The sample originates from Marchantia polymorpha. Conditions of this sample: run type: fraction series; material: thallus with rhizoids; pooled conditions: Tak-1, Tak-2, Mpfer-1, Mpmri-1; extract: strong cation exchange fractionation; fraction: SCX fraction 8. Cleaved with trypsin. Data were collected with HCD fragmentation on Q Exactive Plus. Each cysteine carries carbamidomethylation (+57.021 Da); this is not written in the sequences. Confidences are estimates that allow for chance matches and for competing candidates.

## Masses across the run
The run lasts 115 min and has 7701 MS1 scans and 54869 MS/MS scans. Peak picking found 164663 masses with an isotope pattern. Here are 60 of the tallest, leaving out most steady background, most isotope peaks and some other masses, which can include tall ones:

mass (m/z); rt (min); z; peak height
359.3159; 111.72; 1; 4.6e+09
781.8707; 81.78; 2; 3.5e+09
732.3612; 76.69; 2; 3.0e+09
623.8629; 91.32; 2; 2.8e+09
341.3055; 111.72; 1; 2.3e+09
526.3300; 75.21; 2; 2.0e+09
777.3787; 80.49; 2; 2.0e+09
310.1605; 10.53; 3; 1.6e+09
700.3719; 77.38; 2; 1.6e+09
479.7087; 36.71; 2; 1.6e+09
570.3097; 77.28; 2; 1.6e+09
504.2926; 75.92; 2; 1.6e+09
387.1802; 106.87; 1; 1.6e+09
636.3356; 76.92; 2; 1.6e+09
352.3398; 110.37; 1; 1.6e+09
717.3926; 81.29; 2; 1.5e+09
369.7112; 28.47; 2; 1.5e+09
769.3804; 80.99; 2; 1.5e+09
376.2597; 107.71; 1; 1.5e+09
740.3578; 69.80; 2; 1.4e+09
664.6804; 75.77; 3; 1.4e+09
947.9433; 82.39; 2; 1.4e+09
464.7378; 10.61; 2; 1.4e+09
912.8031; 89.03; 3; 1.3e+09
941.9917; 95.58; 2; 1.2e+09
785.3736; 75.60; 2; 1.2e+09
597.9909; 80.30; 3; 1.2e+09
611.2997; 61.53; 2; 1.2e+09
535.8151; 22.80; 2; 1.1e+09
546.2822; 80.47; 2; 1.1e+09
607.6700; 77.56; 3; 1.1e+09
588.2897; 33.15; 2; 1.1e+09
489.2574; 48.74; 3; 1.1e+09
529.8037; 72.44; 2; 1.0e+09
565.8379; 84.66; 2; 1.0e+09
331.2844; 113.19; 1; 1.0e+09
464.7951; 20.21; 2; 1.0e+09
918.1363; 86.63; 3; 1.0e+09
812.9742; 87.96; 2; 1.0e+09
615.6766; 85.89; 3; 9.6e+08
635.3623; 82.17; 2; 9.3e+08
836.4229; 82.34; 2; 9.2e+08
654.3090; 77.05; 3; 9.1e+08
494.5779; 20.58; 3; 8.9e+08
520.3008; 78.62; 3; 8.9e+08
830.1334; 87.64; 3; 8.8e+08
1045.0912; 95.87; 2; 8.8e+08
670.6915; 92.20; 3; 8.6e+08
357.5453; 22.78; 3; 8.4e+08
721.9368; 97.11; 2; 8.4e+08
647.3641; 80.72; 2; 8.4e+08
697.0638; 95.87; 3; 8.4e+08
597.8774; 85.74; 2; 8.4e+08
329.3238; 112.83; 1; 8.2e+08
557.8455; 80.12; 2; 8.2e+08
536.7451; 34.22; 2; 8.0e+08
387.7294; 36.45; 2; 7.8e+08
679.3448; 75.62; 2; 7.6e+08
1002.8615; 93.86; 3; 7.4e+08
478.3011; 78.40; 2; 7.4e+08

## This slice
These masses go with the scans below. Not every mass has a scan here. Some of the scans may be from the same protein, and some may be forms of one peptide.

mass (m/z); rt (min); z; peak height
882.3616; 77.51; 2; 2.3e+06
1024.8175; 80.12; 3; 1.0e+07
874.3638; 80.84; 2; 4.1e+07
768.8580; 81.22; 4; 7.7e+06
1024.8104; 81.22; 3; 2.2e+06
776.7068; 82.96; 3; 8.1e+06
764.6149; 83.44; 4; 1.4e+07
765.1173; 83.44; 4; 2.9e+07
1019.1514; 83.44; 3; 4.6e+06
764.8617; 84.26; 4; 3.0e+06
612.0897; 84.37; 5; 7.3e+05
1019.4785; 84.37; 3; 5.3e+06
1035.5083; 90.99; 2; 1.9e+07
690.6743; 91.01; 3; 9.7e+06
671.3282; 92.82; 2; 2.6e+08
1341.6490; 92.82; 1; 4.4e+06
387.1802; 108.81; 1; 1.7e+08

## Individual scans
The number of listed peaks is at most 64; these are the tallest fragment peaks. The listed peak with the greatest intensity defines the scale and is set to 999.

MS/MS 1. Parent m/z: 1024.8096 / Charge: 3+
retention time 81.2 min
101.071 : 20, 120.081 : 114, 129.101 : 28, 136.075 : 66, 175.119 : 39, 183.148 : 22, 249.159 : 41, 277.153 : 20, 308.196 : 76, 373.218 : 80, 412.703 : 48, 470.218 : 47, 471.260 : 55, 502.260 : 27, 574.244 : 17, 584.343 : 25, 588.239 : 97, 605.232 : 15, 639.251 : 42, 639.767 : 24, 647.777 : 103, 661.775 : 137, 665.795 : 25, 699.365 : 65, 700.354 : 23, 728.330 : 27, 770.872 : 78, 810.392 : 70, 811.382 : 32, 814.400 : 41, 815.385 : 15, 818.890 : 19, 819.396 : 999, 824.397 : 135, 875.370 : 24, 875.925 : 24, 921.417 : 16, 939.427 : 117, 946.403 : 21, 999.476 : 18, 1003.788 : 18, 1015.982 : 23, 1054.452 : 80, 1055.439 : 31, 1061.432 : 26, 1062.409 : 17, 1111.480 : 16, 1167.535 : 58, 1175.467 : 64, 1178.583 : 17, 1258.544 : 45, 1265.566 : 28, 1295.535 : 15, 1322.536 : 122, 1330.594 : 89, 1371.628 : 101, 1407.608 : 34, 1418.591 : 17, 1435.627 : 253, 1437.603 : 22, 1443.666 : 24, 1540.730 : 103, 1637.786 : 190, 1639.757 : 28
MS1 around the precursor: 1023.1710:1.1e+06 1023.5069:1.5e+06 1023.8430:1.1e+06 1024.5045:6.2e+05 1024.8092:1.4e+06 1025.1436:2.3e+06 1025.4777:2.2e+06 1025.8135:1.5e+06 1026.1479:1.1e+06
Interpretation: LYQDAHM[Oxidation]ADNFLPPIYLDN[Deamidated]GQHEPTR
How sure: 0.98
Source protein: Phospholipase D (Mp_3g10710, A0AAF6AZG3)
Peak labels:
imm. Q: 101.071
imm. F: 120.081
imm. Y: 136.075
y1: 175.119
a2: 249.159
b2: 277.153
int(LPP): 308.196
y3: 373.218
y7++: 412.703
y8++: 470.218
int(PPIY): 471.260
y4: 502.260
b5-NH3: 574.244
int(PPIYL): 584.343
b10++: 588.239
b11++: 661.775
y11++: 665.795
int(PPIYLD): 699.365
b6: 728.330
y13++: 770.872
y14-H2O++: 810.392
y14++: 819.396
y7: 824.397
b7: 875.370
y8-H2O: 921.417
y8: 939.427
b8: 946.403
y9: 1054.452
b9: 1061.432
b10-CH4SO: 1111.480
y10: 1167.535
b10: 1175.467
b11-CH4SO: 1258.544
b11: 1322.536
y11: 1330.594
b12-CH4SO: 1371.628
b12-NH3: 1418.591
b12: 1435.627
y12: 1443.666
y13: 1540.730
y14: 1637.786

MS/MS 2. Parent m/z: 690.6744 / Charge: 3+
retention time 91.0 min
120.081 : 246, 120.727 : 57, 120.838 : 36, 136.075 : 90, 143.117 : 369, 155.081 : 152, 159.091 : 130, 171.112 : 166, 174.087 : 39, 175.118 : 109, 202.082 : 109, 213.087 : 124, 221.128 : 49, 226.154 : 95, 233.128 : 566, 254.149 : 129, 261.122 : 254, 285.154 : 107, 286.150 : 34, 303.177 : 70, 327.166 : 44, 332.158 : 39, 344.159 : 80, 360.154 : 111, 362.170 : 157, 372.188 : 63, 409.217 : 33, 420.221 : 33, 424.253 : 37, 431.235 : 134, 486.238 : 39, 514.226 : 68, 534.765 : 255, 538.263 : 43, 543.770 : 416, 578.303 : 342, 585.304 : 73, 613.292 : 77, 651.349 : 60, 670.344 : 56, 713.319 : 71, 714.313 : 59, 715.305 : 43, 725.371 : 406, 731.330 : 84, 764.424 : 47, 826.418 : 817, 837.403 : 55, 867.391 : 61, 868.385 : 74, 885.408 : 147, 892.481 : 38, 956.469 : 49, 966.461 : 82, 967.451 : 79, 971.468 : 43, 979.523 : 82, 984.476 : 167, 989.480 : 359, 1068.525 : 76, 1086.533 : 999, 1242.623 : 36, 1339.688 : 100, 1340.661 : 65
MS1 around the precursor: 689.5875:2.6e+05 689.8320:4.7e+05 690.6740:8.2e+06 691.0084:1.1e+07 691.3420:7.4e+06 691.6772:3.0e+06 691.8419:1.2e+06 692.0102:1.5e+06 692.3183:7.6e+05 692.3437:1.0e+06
Interpretation: GINSPDFPGVPYTFFQQR
How sure: 0.99
Source protein: Phospholipase D (Mp_3g10710, A0AAF6AZG3)
Peak labels:
imm. F: 120.081
imm. Y: 136.075
a2: 143.117
int(PG): 155.081
b2: 171.112
int(NS-CO): 174.087
y1: 175.118
int(NS): 202.082
int(PD): 213.087
int(PY-CO): 233.128
int(PGV): 254.149
int(PY): 261.122
b3: 285.154
y2-NH3: 286.150
y2: 303.177
int(PYT-H2O): 344.159
int(PDF): 360.154
int(PYT): 362.170
b4: 372.188
y3: 431.235
y7-H2O++: 486.238
int(PDFPG): 514.226
y8-H2O++: 534.765
y8++: 543.770
y4: 578.303
int(PDFPGV): 613.292
y11++: 670.344
b7-H2O: 713.319
b7-NH3: 714.313
y5: 725.371
b7: 731.330
y6: 826.418
b9-H2O: 867.391
b9-NH3: 868.385
b9: 885.408
b10-H2O: 966.461
b10-NH3: 967.451
y7-H2O: 971.468
b10: 984.476
y7: 989.480
y8-H2O: 1068.525
y8: 1086.533
y10: 1242.623
Apparently also in the isolation window: DTWSQLLEFSR/2 at m/z 691.34, with y3 409.217, y4 538.263, y5 651.349, y6 764.424, y7 892.481, y8 979.523

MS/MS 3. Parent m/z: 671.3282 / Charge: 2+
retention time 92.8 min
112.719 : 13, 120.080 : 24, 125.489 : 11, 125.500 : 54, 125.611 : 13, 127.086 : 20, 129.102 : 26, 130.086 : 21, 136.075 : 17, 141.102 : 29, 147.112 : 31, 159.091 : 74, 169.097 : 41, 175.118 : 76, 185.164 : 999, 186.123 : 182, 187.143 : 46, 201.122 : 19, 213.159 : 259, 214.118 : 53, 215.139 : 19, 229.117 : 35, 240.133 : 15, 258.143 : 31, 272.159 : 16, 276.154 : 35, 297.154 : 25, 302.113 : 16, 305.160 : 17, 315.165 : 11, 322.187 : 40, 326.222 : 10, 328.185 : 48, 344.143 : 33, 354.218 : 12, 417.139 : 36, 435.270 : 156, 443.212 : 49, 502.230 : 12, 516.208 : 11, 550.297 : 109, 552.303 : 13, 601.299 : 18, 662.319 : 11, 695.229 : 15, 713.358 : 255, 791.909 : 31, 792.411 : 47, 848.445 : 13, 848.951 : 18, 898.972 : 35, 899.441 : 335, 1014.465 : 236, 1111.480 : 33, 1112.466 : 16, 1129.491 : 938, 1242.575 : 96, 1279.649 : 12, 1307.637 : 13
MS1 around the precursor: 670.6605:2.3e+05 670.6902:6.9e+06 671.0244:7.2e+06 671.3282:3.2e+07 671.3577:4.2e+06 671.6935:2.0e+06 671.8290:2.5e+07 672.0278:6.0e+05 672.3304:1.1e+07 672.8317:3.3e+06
Interpretation: VIDDWYDLFR
How sure: 0.99
Source protein: Phospholipase D (Mp_3g10710, A0AAF6AZG3)
Peak labels:
imm. F: 120.080
imm. Y: 136.075
imm. W: 159.091
y1: 175.118
a2: 185.164
int(ID-CO): 201.122
b2: 213.159
int(ID): 229.117
int(DW): 302.113
y2-NH3: 305.160
y2: 322.187
b3: 328.185
int(IDD): 344.143
int(DDW): 417.139
y3: 435.270
b4: 443.212
y4: 550.297
precursor-H2O++: 662.319
y5: 713.358
y6: 899.441
y7: 1014.465
y8-H2O: 1111.480
y8-NH3: 1112.466
y8: 1129.491
y9: 1242.575

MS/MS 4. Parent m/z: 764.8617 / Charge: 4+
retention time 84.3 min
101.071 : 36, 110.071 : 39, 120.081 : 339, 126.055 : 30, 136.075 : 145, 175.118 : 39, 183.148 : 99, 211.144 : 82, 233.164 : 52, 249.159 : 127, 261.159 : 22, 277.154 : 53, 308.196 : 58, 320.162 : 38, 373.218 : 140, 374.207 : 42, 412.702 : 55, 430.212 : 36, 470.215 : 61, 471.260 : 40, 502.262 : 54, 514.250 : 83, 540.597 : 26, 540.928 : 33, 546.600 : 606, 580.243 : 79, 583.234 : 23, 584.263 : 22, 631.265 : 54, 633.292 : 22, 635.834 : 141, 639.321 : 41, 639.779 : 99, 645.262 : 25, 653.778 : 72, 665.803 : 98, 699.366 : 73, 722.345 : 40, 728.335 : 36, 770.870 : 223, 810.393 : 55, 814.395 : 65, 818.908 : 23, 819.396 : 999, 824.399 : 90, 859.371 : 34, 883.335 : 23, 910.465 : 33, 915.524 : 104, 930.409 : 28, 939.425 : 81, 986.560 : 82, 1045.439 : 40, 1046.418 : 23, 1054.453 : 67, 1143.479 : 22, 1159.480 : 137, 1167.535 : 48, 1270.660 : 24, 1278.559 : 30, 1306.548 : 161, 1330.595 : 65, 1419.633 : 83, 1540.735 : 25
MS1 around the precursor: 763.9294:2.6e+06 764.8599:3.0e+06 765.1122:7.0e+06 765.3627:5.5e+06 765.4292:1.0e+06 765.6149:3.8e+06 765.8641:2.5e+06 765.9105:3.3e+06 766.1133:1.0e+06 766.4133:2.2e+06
Relative to scan 1, this peptide measures about 15.99 Da lighter. Shared peaks include that scan's y8++, y9, y10, y11, y11++, y13, y13++ and y14++. Shifted by that mass, divided by the ion's charge: scan 1's b7 to 859.371, b8 to 930.409, b9 to 1045.439, b10 to 1159.480, b10++ to 580.243.
Interpretation: LYQDAHMADNFLPPIYLDN[Deamidated]GQHEPTR
How sure: 0.99
Source protein: Phospholipase D (Mp_3g10710, A0AAF6AZG3)
Peak labels:
imm. Q: 101.071
imm. H: 110.071
imm. F: 120.081
imm. Y: 136.075
y1: 175.118
int(LP-CO): 183.148
int(LP): 211.144
int(FL-CO): 233.164
a2: 249.159
int(FL): 261.159
b2: 277.154
int(LPP): 308.196
y5++: 320.162
y3: 373.218
int(PIY): 374.207
y7++: 412.702
y8++: 470.215
int(PPIY): 471.260
y4: 502.262
y13+++: 514.250
y14+++: 546.600
b10++: 580.243
y5: 639.321
b11-NH3++: 645.262
b11++: 653.778
y11++: 665.803
int(PPIYLD): 699.366
y12++: 722.345
b6: 728.335
y13++: 770.870
y14-H2O++: 810.393
y14++: 819.396
y7: 824.399
b7: 859.371
b8: 930.409
y8: 939.425
b9: 1045.439
y9: 1054.453
b10: 1159.480
y10: 1167.535
a11: 1278.559
b11: 1306.548
y11: 1330.595
b12: 1419.633
y13: 1540.735

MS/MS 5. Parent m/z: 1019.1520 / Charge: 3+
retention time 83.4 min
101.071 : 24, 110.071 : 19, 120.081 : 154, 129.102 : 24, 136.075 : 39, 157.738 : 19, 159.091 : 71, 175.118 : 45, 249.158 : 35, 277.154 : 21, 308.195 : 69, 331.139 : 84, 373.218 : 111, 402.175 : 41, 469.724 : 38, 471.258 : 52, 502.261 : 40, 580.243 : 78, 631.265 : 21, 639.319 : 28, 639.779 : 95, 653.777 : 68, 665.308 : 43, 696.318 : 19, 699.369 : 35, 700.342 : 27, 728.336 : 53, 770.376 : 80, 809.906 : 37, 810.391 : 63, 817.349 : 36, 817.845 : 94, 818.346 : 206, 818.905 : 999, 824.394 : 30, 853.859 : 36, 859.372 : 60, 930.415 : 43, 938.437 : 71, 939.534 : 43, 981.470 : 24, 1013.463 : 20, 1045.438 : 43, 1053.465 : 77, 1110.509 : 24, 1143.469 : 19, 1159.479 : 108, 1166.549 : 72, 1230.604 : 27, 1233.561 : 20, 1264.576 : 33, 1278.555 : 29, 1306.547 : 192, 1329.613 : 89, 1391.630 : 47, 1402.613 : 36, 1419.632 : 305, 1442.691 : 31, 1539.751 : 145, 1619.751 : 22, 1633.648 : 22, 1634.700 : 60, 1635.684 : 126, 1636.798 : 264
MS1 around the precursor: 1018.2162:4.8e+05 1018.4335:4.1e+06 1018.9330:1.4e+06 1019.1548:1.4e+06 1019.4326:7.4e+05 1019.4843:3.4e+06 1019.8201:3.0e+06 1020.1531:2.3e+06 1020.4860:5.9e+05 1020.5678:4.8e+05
Relative to scan 4, this peptide measures about 0.98 Da lighter. Shared peaks include scan 4's b11, b11++, b12, y1, y3, y4, y5 and y7. Moved by the same mass, divided by the ion's charge: that scan's y8 to 938.437, y8++ to 469.724, y9 to 1053.465, y10 to 1166.549, y11 to 1329.613.
Interpretation: LYQDAHMADNFLPPIYLDNGQHEPTR
How sure: 0.99
Source protein: Phospholipase D (Mp_3g10710, A0AAF6AZG3)
Peak labels:
imm. Q: 101.071
imm. H: 110.071
imm. F: 120.081
imm. Y: 136.075
y1: 175.118
a2: 249.158
b2: 277.154
int(LPP): 308.195
y3: 373.218
y8++: 469.724
int(PPIY): 471.258
y4: 502.261
b10++: 580.243
y5: 639.319
b11++: 653.777
y11++: 665.308
int(PPIYLD): 699.369
a6: 700.342
b6: 728.336
y13++: 770.376
y14-H2O++: 809.906
y14-NH3++: 810.391
y14++: 818.905
y7: 824.394
b7: 859.372
b8: 930.415
y8: 938.437
precursor-NH3+++: 1013.463
b9: 1045.438
y9: 1053.465
b10: 1159.479
y10: 1166.549
a11: 1278.555
b11: 1306.547
y11: 1329.613
a12: 1391.630
b12-NH3: 1402.613
b12: 1419.632
y12: 1442.691
y13: 1539.751
y14: 1636.798

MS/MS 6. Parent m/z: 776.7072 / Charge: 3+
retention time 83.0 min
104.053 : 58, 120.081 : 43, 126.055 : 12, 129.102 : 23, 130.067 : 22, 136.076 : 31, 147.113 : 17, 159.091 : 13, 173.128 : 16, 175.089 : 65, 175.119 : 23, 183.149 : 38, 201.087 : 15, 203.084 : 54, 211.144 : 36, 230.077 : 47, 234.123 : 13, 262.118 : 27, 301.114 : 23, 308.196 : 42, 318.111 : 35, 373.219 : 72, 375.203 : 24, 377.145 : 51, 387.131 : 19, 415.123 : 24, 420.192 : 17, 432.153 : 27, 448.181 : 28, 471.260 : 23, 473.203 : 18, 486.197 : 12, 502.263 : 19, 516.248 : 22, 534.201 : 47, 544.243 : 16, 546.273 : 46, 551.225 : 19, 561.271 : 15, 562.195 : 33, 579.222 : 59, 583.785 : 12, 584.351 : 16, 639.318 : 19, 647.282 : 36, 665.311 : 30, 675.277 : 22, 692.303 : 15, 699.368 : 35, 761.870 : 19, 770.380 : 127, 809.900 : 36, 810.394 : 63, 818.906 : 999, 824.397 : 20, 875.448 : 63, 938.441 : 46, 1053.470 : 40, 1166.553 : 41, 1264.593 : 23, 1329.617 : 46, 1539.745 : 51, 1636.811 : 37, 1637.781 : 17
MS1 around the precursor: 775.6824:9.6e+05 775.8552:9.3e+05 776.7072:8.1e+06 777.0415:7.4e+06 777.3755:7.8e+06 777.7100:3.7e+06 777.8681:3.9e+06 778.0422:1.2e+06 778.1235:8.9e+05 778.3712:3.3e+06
Compared with scan 5, this peptide measures about 727.33 Da lighter. Shared peaks include that scan's y9, y10, y11, y11++, y13, y13++, y14 and y14++. Moved by the same mass: that scan's b8 to 203.084 (b2 here), b9 to 318.111 (b3 here), b10 to 432.153 (b4 here), b11 to 579.222 (b5 here), b12 to 692.303 (b6 here).
Interpretation: MADNFLPPIYLDNGQHEPTR
How sure: 0.99
Source protein: Phospholipase D (Mp_3g10710, A0AAF6AZG3)
Peak labels:
imm. M: 104.053
imm. F: 120.081
imm. Y: 136.076
a2: 175.089
y1: 175.119
int(LP-CO): 183.149
b2: 203.084
int(LP): 211.144
int(DN): 230.077
int(NF-CO): 234.123
int(NF): 262.118
int(ADN): 301.114
int(LPP): 308.196
b3: 318.111
y3: 373.219
int(NFL): 375.203
int(DNF): 377.145
b4-NH3: 415.123
b4: 432.153
int(ADNF): 448.181
int(PPIY): 471.260
y4: 502.263
a5: 551.225
b5-NH3: 562.195
b5: 579.222
y10++: 583.785
y5: 639.318
y11++: 665.311
b6-NH3: 675.277
b6: 692.303
int(PPIYLD): 699.368
y13-NH3++: 761.870
y13++: 770.380
y14-H2O++: 809.900
y14-NH3++: 810.394
y14++: 818.906
y7: 824.397
y15++: 875.448
y8: 938.441
y9: 1053.470
y10: 1166.553
y11: 1329.617
y13: 1539.745
y14: 1636.811

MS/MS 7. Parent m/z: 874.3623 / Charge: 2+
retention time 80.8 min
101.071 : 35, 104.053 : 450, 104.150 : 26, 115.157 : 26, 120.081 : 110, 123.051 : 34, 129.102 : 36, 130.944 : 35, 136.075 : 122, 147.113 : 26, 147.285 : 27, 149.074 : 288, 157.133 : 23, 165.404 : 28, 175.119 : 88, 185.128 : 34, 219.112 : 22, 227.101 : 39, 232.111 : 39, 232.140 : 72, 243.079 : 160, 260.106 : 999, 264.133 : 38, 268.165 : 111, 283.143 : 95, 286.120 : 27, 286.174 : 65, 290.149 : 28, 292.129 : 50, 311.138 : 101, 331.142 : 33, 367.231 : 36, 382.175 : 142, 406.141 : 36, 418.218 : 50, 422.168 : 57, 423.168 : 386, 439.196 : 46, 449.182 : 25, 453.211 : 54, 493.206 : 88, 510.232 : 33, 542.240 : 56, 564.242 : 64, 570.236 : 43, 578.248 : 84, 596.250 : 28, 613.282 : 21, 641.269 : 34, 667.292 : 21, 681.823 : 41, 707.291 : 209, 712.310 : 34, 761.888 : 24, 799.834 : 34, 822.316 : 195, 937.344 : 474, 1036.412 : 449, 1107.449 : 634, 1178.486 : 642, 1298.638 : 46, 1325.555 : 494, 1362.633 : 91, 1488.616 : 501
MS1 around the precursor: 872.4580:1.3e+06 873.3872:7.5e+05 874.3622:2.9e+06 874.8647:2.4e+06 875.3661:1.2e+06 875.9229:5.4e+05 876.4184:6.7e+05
Interpretation: MQYFAAVDDECWGR
How sure: 0.99
Source protein: Phospholipase D (Mp_3g10710, A0AAF6AZG3)
Peak labels:
imm. Q: 101.071
imm. M: 104.053
imm. F: 120.081
imm. Y: 136.075
y1: 175.119
int(FA): 219.112
a2: 232.111
y2: 232.140
b2-NH3: 243.079
b2: 260.106
int(QY-CO): 264.133
int(YF-CO): 283.143
int(FAA): 290.149
int(QY): 292.129
int(YF): 311.138
int(YFA): 382.175
b3-NH3: 406.141
y3: 418.218
b3: 423.168
int(QYF): 439.196
int(YFAA): 453.211
int(QYFA): 510.232
a4: 542.240
b4: 570.236
y4: 578.248
a5: 613.282
b5: 641.269
y5: 707.291
b6: 712.310
y13-H2O++: 799.834
y6: 822.316
y7: 937.344
y8: 1036.412
y9: 1107.449
y10: 1178.486
y11: 1325.555
y12: 1488.616

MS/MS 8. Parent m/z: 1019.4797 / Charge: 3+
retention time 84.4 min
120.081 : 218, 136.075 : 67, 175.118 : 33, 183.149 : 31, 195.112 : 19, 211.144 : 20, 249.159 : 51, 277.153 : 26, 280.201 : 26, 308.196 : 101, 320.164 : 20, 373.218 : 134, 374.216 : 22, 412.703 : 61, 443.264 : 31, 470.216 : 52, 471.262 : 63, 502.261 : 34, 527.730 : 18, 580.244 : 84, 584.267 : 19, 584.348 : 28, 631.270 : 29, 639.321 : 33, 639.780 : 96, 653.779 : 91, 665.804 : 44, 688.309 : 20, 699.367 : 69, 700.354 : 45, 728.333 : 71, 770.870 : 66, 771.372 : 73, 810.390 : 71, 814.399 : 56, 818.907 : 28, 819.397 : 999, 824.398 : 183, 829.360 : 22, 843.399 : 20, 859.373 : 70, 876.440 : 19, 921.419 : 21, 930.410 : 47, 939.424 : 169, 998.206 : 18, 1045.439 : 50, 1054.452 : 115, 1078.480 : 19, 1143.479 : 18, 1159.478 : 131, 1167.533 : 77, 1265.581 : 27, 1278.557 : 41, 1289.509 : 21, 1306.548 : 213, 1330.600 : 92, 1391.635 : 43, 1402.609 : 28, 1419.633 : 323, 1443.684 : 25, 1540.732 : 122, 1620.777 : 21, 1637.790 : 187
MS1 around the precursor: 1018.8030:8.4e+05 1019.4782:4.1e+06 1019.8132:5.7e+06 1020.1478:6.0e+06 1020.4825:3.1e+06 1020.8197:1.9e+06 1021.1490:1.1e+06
The same neutral mass as scan 4, in a different charge state and at about the same time. The peaks in common include scan 4's y8++, y9, y10, y11, y11++, y13, y13++ and y14++.
Interpretation: LYQDAHMADNFLPPIYLDN[Deamidated]GQHEPTR
How sure: 0.99
Source protein: Phospholipase D (Mp_3g10710, A0AAF6AZG3)
Peak labels:
imm. F: 120.081
imm. Y: 136.075
y1: 175.118
int(LP-CO): 183.149
int(PP): 195.112
int(LP): 211.144
a2: 249.159
b2: 277.153
int(LPP): 308.196
y5++: 320.164
y3: 373.218
y7++: 412.703
y8++: 470.216
y4: 502.261
y9++: 527.730
b10++: 580.244
y10++: 584.267
y5: 639.321
b11++: 653.779
y11++: 665.804
int(PPIYLD): 699.367
b6: 728.333
y13++: 770.870
y13++ isotope: 771.372
y14-H2O++: 810.390
y14++: 819.397
y7: 824.398
b7: 859.373
y8-H2O: 921.419
b8: 930.410
y8: 939.424
b9: 1045.439
y9: 1054.452
b10: 1159.478
y10: 1167.533
a11: 1278.557
b11: 1306.548
y11: 1330.600
a12: 1391.635
b12-NH3: 1402.609
b12: 1419.633
y12: 1443.684
y13: 1540.732
y14: 1637.790

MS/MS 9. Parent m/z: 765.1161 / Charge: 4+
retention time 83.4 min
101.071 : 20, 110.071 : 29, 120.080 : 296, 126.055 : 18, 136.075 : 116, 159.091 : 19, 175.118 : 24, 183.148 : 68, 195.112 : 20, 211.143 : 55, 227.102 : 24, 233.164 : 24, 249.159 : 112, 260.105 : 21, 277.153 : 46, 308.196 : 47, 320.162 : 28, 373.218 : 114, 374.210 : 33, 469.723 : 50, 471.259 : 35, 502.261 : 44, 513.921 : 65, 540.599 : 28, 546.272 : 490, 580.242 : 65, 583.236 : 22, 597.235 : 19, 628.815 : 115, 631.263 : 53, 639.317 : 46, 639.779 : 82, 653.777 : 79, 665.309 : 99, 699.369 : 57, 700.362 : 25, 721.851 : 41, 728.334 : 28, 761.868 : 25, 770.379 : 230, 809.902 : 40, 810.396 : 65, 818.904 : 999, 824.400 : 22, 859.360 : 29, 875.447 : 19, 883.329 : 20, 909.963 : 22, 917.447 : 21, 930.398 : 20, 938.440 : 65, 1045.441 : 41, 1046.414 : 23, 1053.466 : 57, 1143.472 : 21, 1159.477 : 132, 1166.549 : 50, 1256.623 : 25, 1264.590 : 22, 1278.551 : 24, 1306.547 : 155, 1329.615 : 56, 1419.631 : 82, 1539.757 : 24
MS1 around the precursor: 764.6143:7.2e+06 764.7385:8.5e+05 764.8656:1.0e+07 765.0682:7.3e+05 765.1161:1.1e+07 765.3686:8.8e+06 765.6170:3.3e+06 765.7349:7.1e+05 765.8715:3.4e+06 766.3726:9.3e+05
Interpretation: LYQDAHMADNFLPPIYLDNGQHEPTR at M+2
How sure: 0.99
Source protein: Phospholipase D (Mp_3g10710, A0AAF6AZG3)
Peak labels:
imm. Q: 101.071
imm. H: 110.071
imm. F: 120.080
imm. Y: 136.075
y1: 175.118
int(LP-CO): 183.148
int(PP): 195.112
int(LP): 211.143
int(EP): 227.102
a2: 249.159
b2: 277.153
int(LPP): 308.196
y5++: 320.162
y3: 373.218
y8++: 469.723
int(PPIY): 471.259
y4: 502.261
y13+++: 513.921
y14+++: 546.272
b10++: 580.242
y5: 639.317
b11++: 653.777
y11++: 665.309
int(PPIYLD): 699.369
y12++: 721.851
b6: 728.334
y13-NH3++: 761.868
y13++: 770.379
y14-H2O++: 809.902
y14-NH3++: 810.396
y14++: 818.904
y7: 824.400
y15++: 875.447
y8: 938.440
b9: 1045.441
y9: 1053.466
b10: 1159.477
y10: 1166.549
a11: 1278.551
b11: 1306.547
y11: 1329.615
b12: 1419.631
y13: 1539.757

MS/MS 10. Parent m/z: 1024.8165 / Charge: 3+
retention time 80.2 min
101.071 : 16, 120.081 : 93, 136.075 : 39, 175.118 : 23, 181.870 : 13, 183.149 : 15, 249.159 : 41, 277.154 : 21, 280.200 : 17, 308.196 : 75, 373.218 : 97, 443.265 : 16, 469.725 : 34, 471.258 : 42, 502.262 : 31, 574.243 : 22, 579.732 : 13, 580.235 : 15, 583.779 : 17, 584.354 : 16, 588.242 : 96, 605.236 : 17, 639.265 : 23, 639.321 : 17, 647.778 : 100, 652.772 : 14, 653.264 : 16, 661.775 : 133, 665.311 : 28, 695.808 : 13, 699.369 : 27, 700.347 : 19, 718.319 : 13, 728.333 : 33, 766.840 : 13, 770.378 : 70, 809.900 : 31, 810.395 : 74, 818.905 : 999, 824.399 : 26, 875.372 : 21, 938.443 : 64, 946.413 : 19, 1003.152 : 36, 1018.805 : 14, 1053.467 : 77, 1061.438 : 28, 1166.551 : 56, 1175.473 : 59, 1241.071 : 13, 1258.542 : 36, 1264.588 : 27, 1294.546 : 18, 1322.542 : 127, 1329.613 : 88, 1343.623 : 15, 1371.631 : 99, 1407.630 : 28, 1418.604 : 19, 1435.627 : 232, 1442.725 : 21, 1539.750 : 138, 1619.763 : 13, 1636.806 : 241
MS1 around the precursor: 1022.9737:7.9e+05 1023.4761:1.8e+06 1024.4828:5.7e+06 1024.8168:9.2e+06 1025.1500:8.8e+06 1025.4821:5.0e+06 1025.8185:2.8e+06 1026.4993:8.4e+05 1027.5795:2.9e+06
Interpretation: LYQDAHM[Oxidation]ADNFLPPIYLDNGQHEPTR at M+1
How sure: 0.98
Source protein: Phospholipase D (Mp_3g10710, A0AAF6AZG3)
Peak labels:
imm. Q: 101.071
imm. F: 120.081
imm. Y: 136.075
y1: 175.118
a2: 249.159
b2: 277.154
int(LPP): 308.196
y3: 373.218
y8++: 469.725
int(PPIY): 471.258
y4: 502.262
b5-NH3: 574.243
b10-NH3++: 579.732
b10-NH3++ isotope: 580.235
y10++: 583.779
b10++: 588.242
y5: 639.321
b11-H2O++: 652.772
b11-NH3++: 653.264
b11++: 661.775
y11++: 665.311
int(PPIYLD): 699.369
b12++: 718.319
b6: 728.333
b13++: 766.840
y13++: 770.378
y14-H2O++: 809.900
y14-NH3++: 810.395
y14++: 818.905
y7: 824.399
b7: 875.372
y8: 938.443
b8: 946.413
precursor-CH4SO+++: 1003.152
precursor-NH3+++: 1018.805
y9: 1053.467
b9: 1061.438
y10: 1166.551
b10: 1175.473
y21++: 1241.071
b11-CH4SO: 1258.542
a11: 1294.546
b11: 1322.542
y11: 1329.613
b12-CH4SO: 1371.631
a12: 1407.630
b12-NH3: 1418.604
b12: 1435.627
y13: 1539.750
y14-NH3: 1619.763
y14: 1636.806

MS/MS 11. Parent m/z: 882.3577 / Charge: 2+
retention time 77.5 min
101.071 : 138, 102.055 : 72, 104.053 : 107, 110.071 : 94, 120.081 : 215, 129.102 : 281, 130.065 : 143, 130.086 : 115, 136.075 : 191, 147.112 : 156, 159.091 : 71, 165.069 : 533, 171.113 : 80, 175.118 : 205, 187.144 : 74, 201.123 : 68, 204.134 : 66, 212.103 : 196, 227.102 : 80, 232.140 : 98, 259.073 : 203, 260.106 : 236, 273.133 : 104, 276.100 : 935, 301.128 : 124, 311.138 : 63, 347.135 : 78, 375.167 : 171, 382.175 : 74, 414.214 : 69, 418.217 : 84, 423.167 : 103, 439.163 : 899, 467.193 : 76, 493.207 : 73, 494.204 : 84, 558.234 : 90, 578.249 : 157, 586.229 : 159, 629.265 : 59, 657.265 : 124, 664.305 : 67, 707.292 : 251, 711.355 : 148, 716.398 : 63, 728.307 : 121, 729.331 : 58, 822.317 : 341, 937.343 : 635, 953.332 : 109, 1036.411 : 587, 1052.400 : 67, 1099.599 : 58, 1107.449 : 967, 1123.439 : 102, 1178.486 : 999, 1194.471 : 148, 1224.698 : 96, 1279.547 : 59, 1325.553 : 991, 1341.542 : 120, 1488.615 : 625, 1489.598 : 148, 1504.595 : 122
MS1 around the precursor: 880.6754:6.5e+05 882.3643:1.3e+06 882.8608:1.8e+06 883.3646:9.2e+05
Against scan 7, the neutral mass is about 15.99 Da heavier. Recurring here: scan 7's y5, y6, y7, y8, y9, y10, y11 and y12. Moved by the same mass: that scan's b2 to 276.100, b3 to 439.163, b4 to 586.229, b5 to 657.265, b6 to 728.307.
Interpretation: M[Oxidation]QYFAAVDDECWGR
How sure: 0.99
Source protein: Phospholipase D (Mp_3g10710, A0AAF6AZG3)
Peak labels:
imm. Q: 101.071
imm. E: 102.055
imm. M: 104.053
imm. F: 120.081
imm. Y: 136.075
imm. W: 159.091
int(AV): 171.113
y1: 175.118
b2-CH4SO: 212.103
y2: 232.140
b2-NH3: 259.073
b2: 276.100
int(YF): 311.138
b3-CH4SO: 375.167
int(YFA): 382.175
y3: 418.217
b3: 439.163
a4: 558.234
y4: 578.249
b4: 586.229
b5: 657.265
b6-CH4SO: 664.305
y5: 707.292
b6: 728.307
y6: 822.317
y7: 937.343
y8: 1036.411
y9: 1107.449
y10: 1178.486
y11: 1325.553
y12: 1488.615

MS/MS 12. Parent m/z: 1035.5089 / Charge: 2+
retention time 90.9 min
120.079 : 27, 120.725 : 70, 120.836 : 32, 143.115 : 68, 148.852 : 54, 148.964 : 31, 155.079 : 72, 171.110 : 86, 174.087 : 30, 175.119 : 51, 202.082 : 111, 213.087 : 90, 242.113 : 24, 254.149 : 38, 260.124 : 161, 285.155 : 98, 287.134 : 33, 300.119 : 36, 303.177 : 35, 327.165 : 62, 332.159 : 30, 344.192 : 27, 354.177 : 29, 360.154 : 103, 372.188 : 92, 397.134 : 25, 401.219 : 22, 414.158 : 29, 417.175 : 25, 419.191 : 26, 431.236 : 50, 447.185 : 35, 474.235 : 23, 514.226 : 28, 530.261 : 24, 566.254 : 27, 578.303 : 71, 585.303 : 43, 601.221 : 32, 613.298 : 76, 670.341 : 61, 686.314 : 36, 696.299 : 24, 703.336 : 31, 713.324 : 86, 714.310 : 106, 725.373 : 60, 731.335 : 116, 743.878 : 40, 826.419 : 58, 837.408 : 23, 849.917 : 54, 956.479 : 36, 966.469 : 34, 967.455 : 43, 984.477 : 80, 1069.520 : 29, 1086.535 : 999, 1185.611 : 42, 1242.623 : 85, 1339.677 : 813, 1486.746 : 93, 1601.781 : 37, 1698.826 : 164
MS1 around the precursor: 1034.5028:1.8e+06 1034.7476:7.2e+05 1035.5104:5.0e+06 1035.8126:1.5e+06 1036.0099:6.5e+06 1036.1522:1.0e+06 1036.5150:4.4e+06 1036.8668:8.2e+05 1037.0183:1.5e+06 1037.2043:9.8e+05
Same neutral mass as scan 2, in a different charge state and at about the same time. Shared peaks include that scan's y2, y3, y4, y5, y6, y8, y10 and y11++.
Interpretation: GINSPDFPGVPYTFFQQR
How sure: 0.99
Source protein: Phospholipase D (Mp_3g10710, A0AAF6AZG3)
Peak labels:
imm. F: 120.079
a2: 143.115
b2: 171.110
int(NS-CO): 174.087
y1: 175.119
int(NS): 202.082
int(PD): 213.087
int(PGV): 254.149
b3: 285.155
int(SPD): 300.119
y2: 303.177
a4: 344.192
b4-H2O: 354.177
int(PDF): 360.154
b4: 372.188
int(FPGV): 401.219
int(NSPD): 414.158
int(DFPG): 417.175
y3: 431.236
int(SPDF): 447.185
int(PDFPG): 514.226
b6-H2O: 566.254
y4: 578.303
y10-NH3++: 613.298
y11++: 670.341
a7: 703.336
b7-H2O: 713.324
b7-NH3: 714.310
y5: 725.373
b7: 731.335
y12++: 743.878
y6: 826.419
y14++: 849.917
a10: 956.479
b10-H2O: 966.469
b10-NH3: 967.455
b10: 984.477
y8: 1086.535
y9: 1185.611
y10: 1242.623
y11: 1339.677
y12: 1486.746
y13: 1601.781
y14: 1698.826

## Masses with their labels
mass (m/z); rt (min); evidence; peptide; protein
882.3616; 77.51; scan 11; M[Oxidation]QYFAAVDDECWGR; Phospholipase D (A0AAF6AZG3)
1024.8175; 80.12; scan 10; LYQDAHM[Oxidation]ADNFLPPIYLDNGQHEPTR at M+1; Phospholipase D (A0AAF6AZG3)
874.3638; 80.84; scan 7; MQYFAAVDDECWGR; Phospholipase D (A0AAF6AZG3)
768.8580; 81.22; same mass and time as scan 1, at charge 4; LYQDAHM[Oxidation]ADNFLPPIYLDN[Deamidated]GQHEPTR; Phospholipase D (A0AAF6AZG3)
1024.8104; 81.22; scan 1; LYQDAHM[Oxidation]ADNFLPPIYLDN[Deamidated]GQHEPTR; Phospholipase D (A0AAF6AZG3)
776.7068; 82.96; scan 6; MADNFLPPIYLDNGQHEPTR; Phospholipase D (A0AAF6AZG3)
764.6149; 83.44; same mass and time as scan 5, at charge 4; LYQDAHMADNFLPPIYLDNGQHEPTR; Phospholipase D (A0AAF6AZG3)
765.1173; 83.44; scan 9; LYQDAHMADNFLPPIYLDNGQHEPTR at M+2; Phospholipase D (A0AAF6AZG3)
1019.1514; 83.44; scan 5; LYQDAHMADNFLPPIYLDNGQHEPTR; Phospholipase D (A0AAF6AZG3)
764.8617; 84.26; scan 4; LYQDAHMADNFLPPIYLDN[Deamidated]GQHEPTR; Phospholipase D (A0AAF6AZG3)
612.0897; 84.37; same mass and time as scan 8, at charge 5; LYQDAHMADNFLPPIYLDN[Deamidated]GQHEPTR; Phospholipase D (A0AAF6AZG3)
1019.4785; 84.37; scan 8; LYQDAHMADNFLPPIYLDN[Deamidated]GQHEPTR; Phospholipase D (A0AAF6AZG3)
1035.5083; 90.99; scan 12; GINSPDFPGVPYTFFQQR; Phospholipase D (A0AAF6AZG3)
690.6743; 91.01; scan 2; GINSPDFPGVPYTFFQQR; Phospholipase D (A0AAF6AZG3)
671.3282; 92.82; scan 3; VIDDWYDLFR; Phospholipase D (A0AAF6AZG3)
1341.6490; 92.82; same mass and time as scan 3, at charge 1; VIDDWYDLFR; Phospholipase D (A0AAF6AZG3)
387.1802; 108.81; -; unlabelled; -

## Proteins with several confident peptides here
- Scans 1, 2, 3, 4, 5, 6, 7, 8, 9, 10, 11 and 12: 5 peptides of Phospholipase D (Mp_3g10710, A0AAF6AZG3). These scans cover residues 125-134, 151-182 and 189-214 of its 812 residues.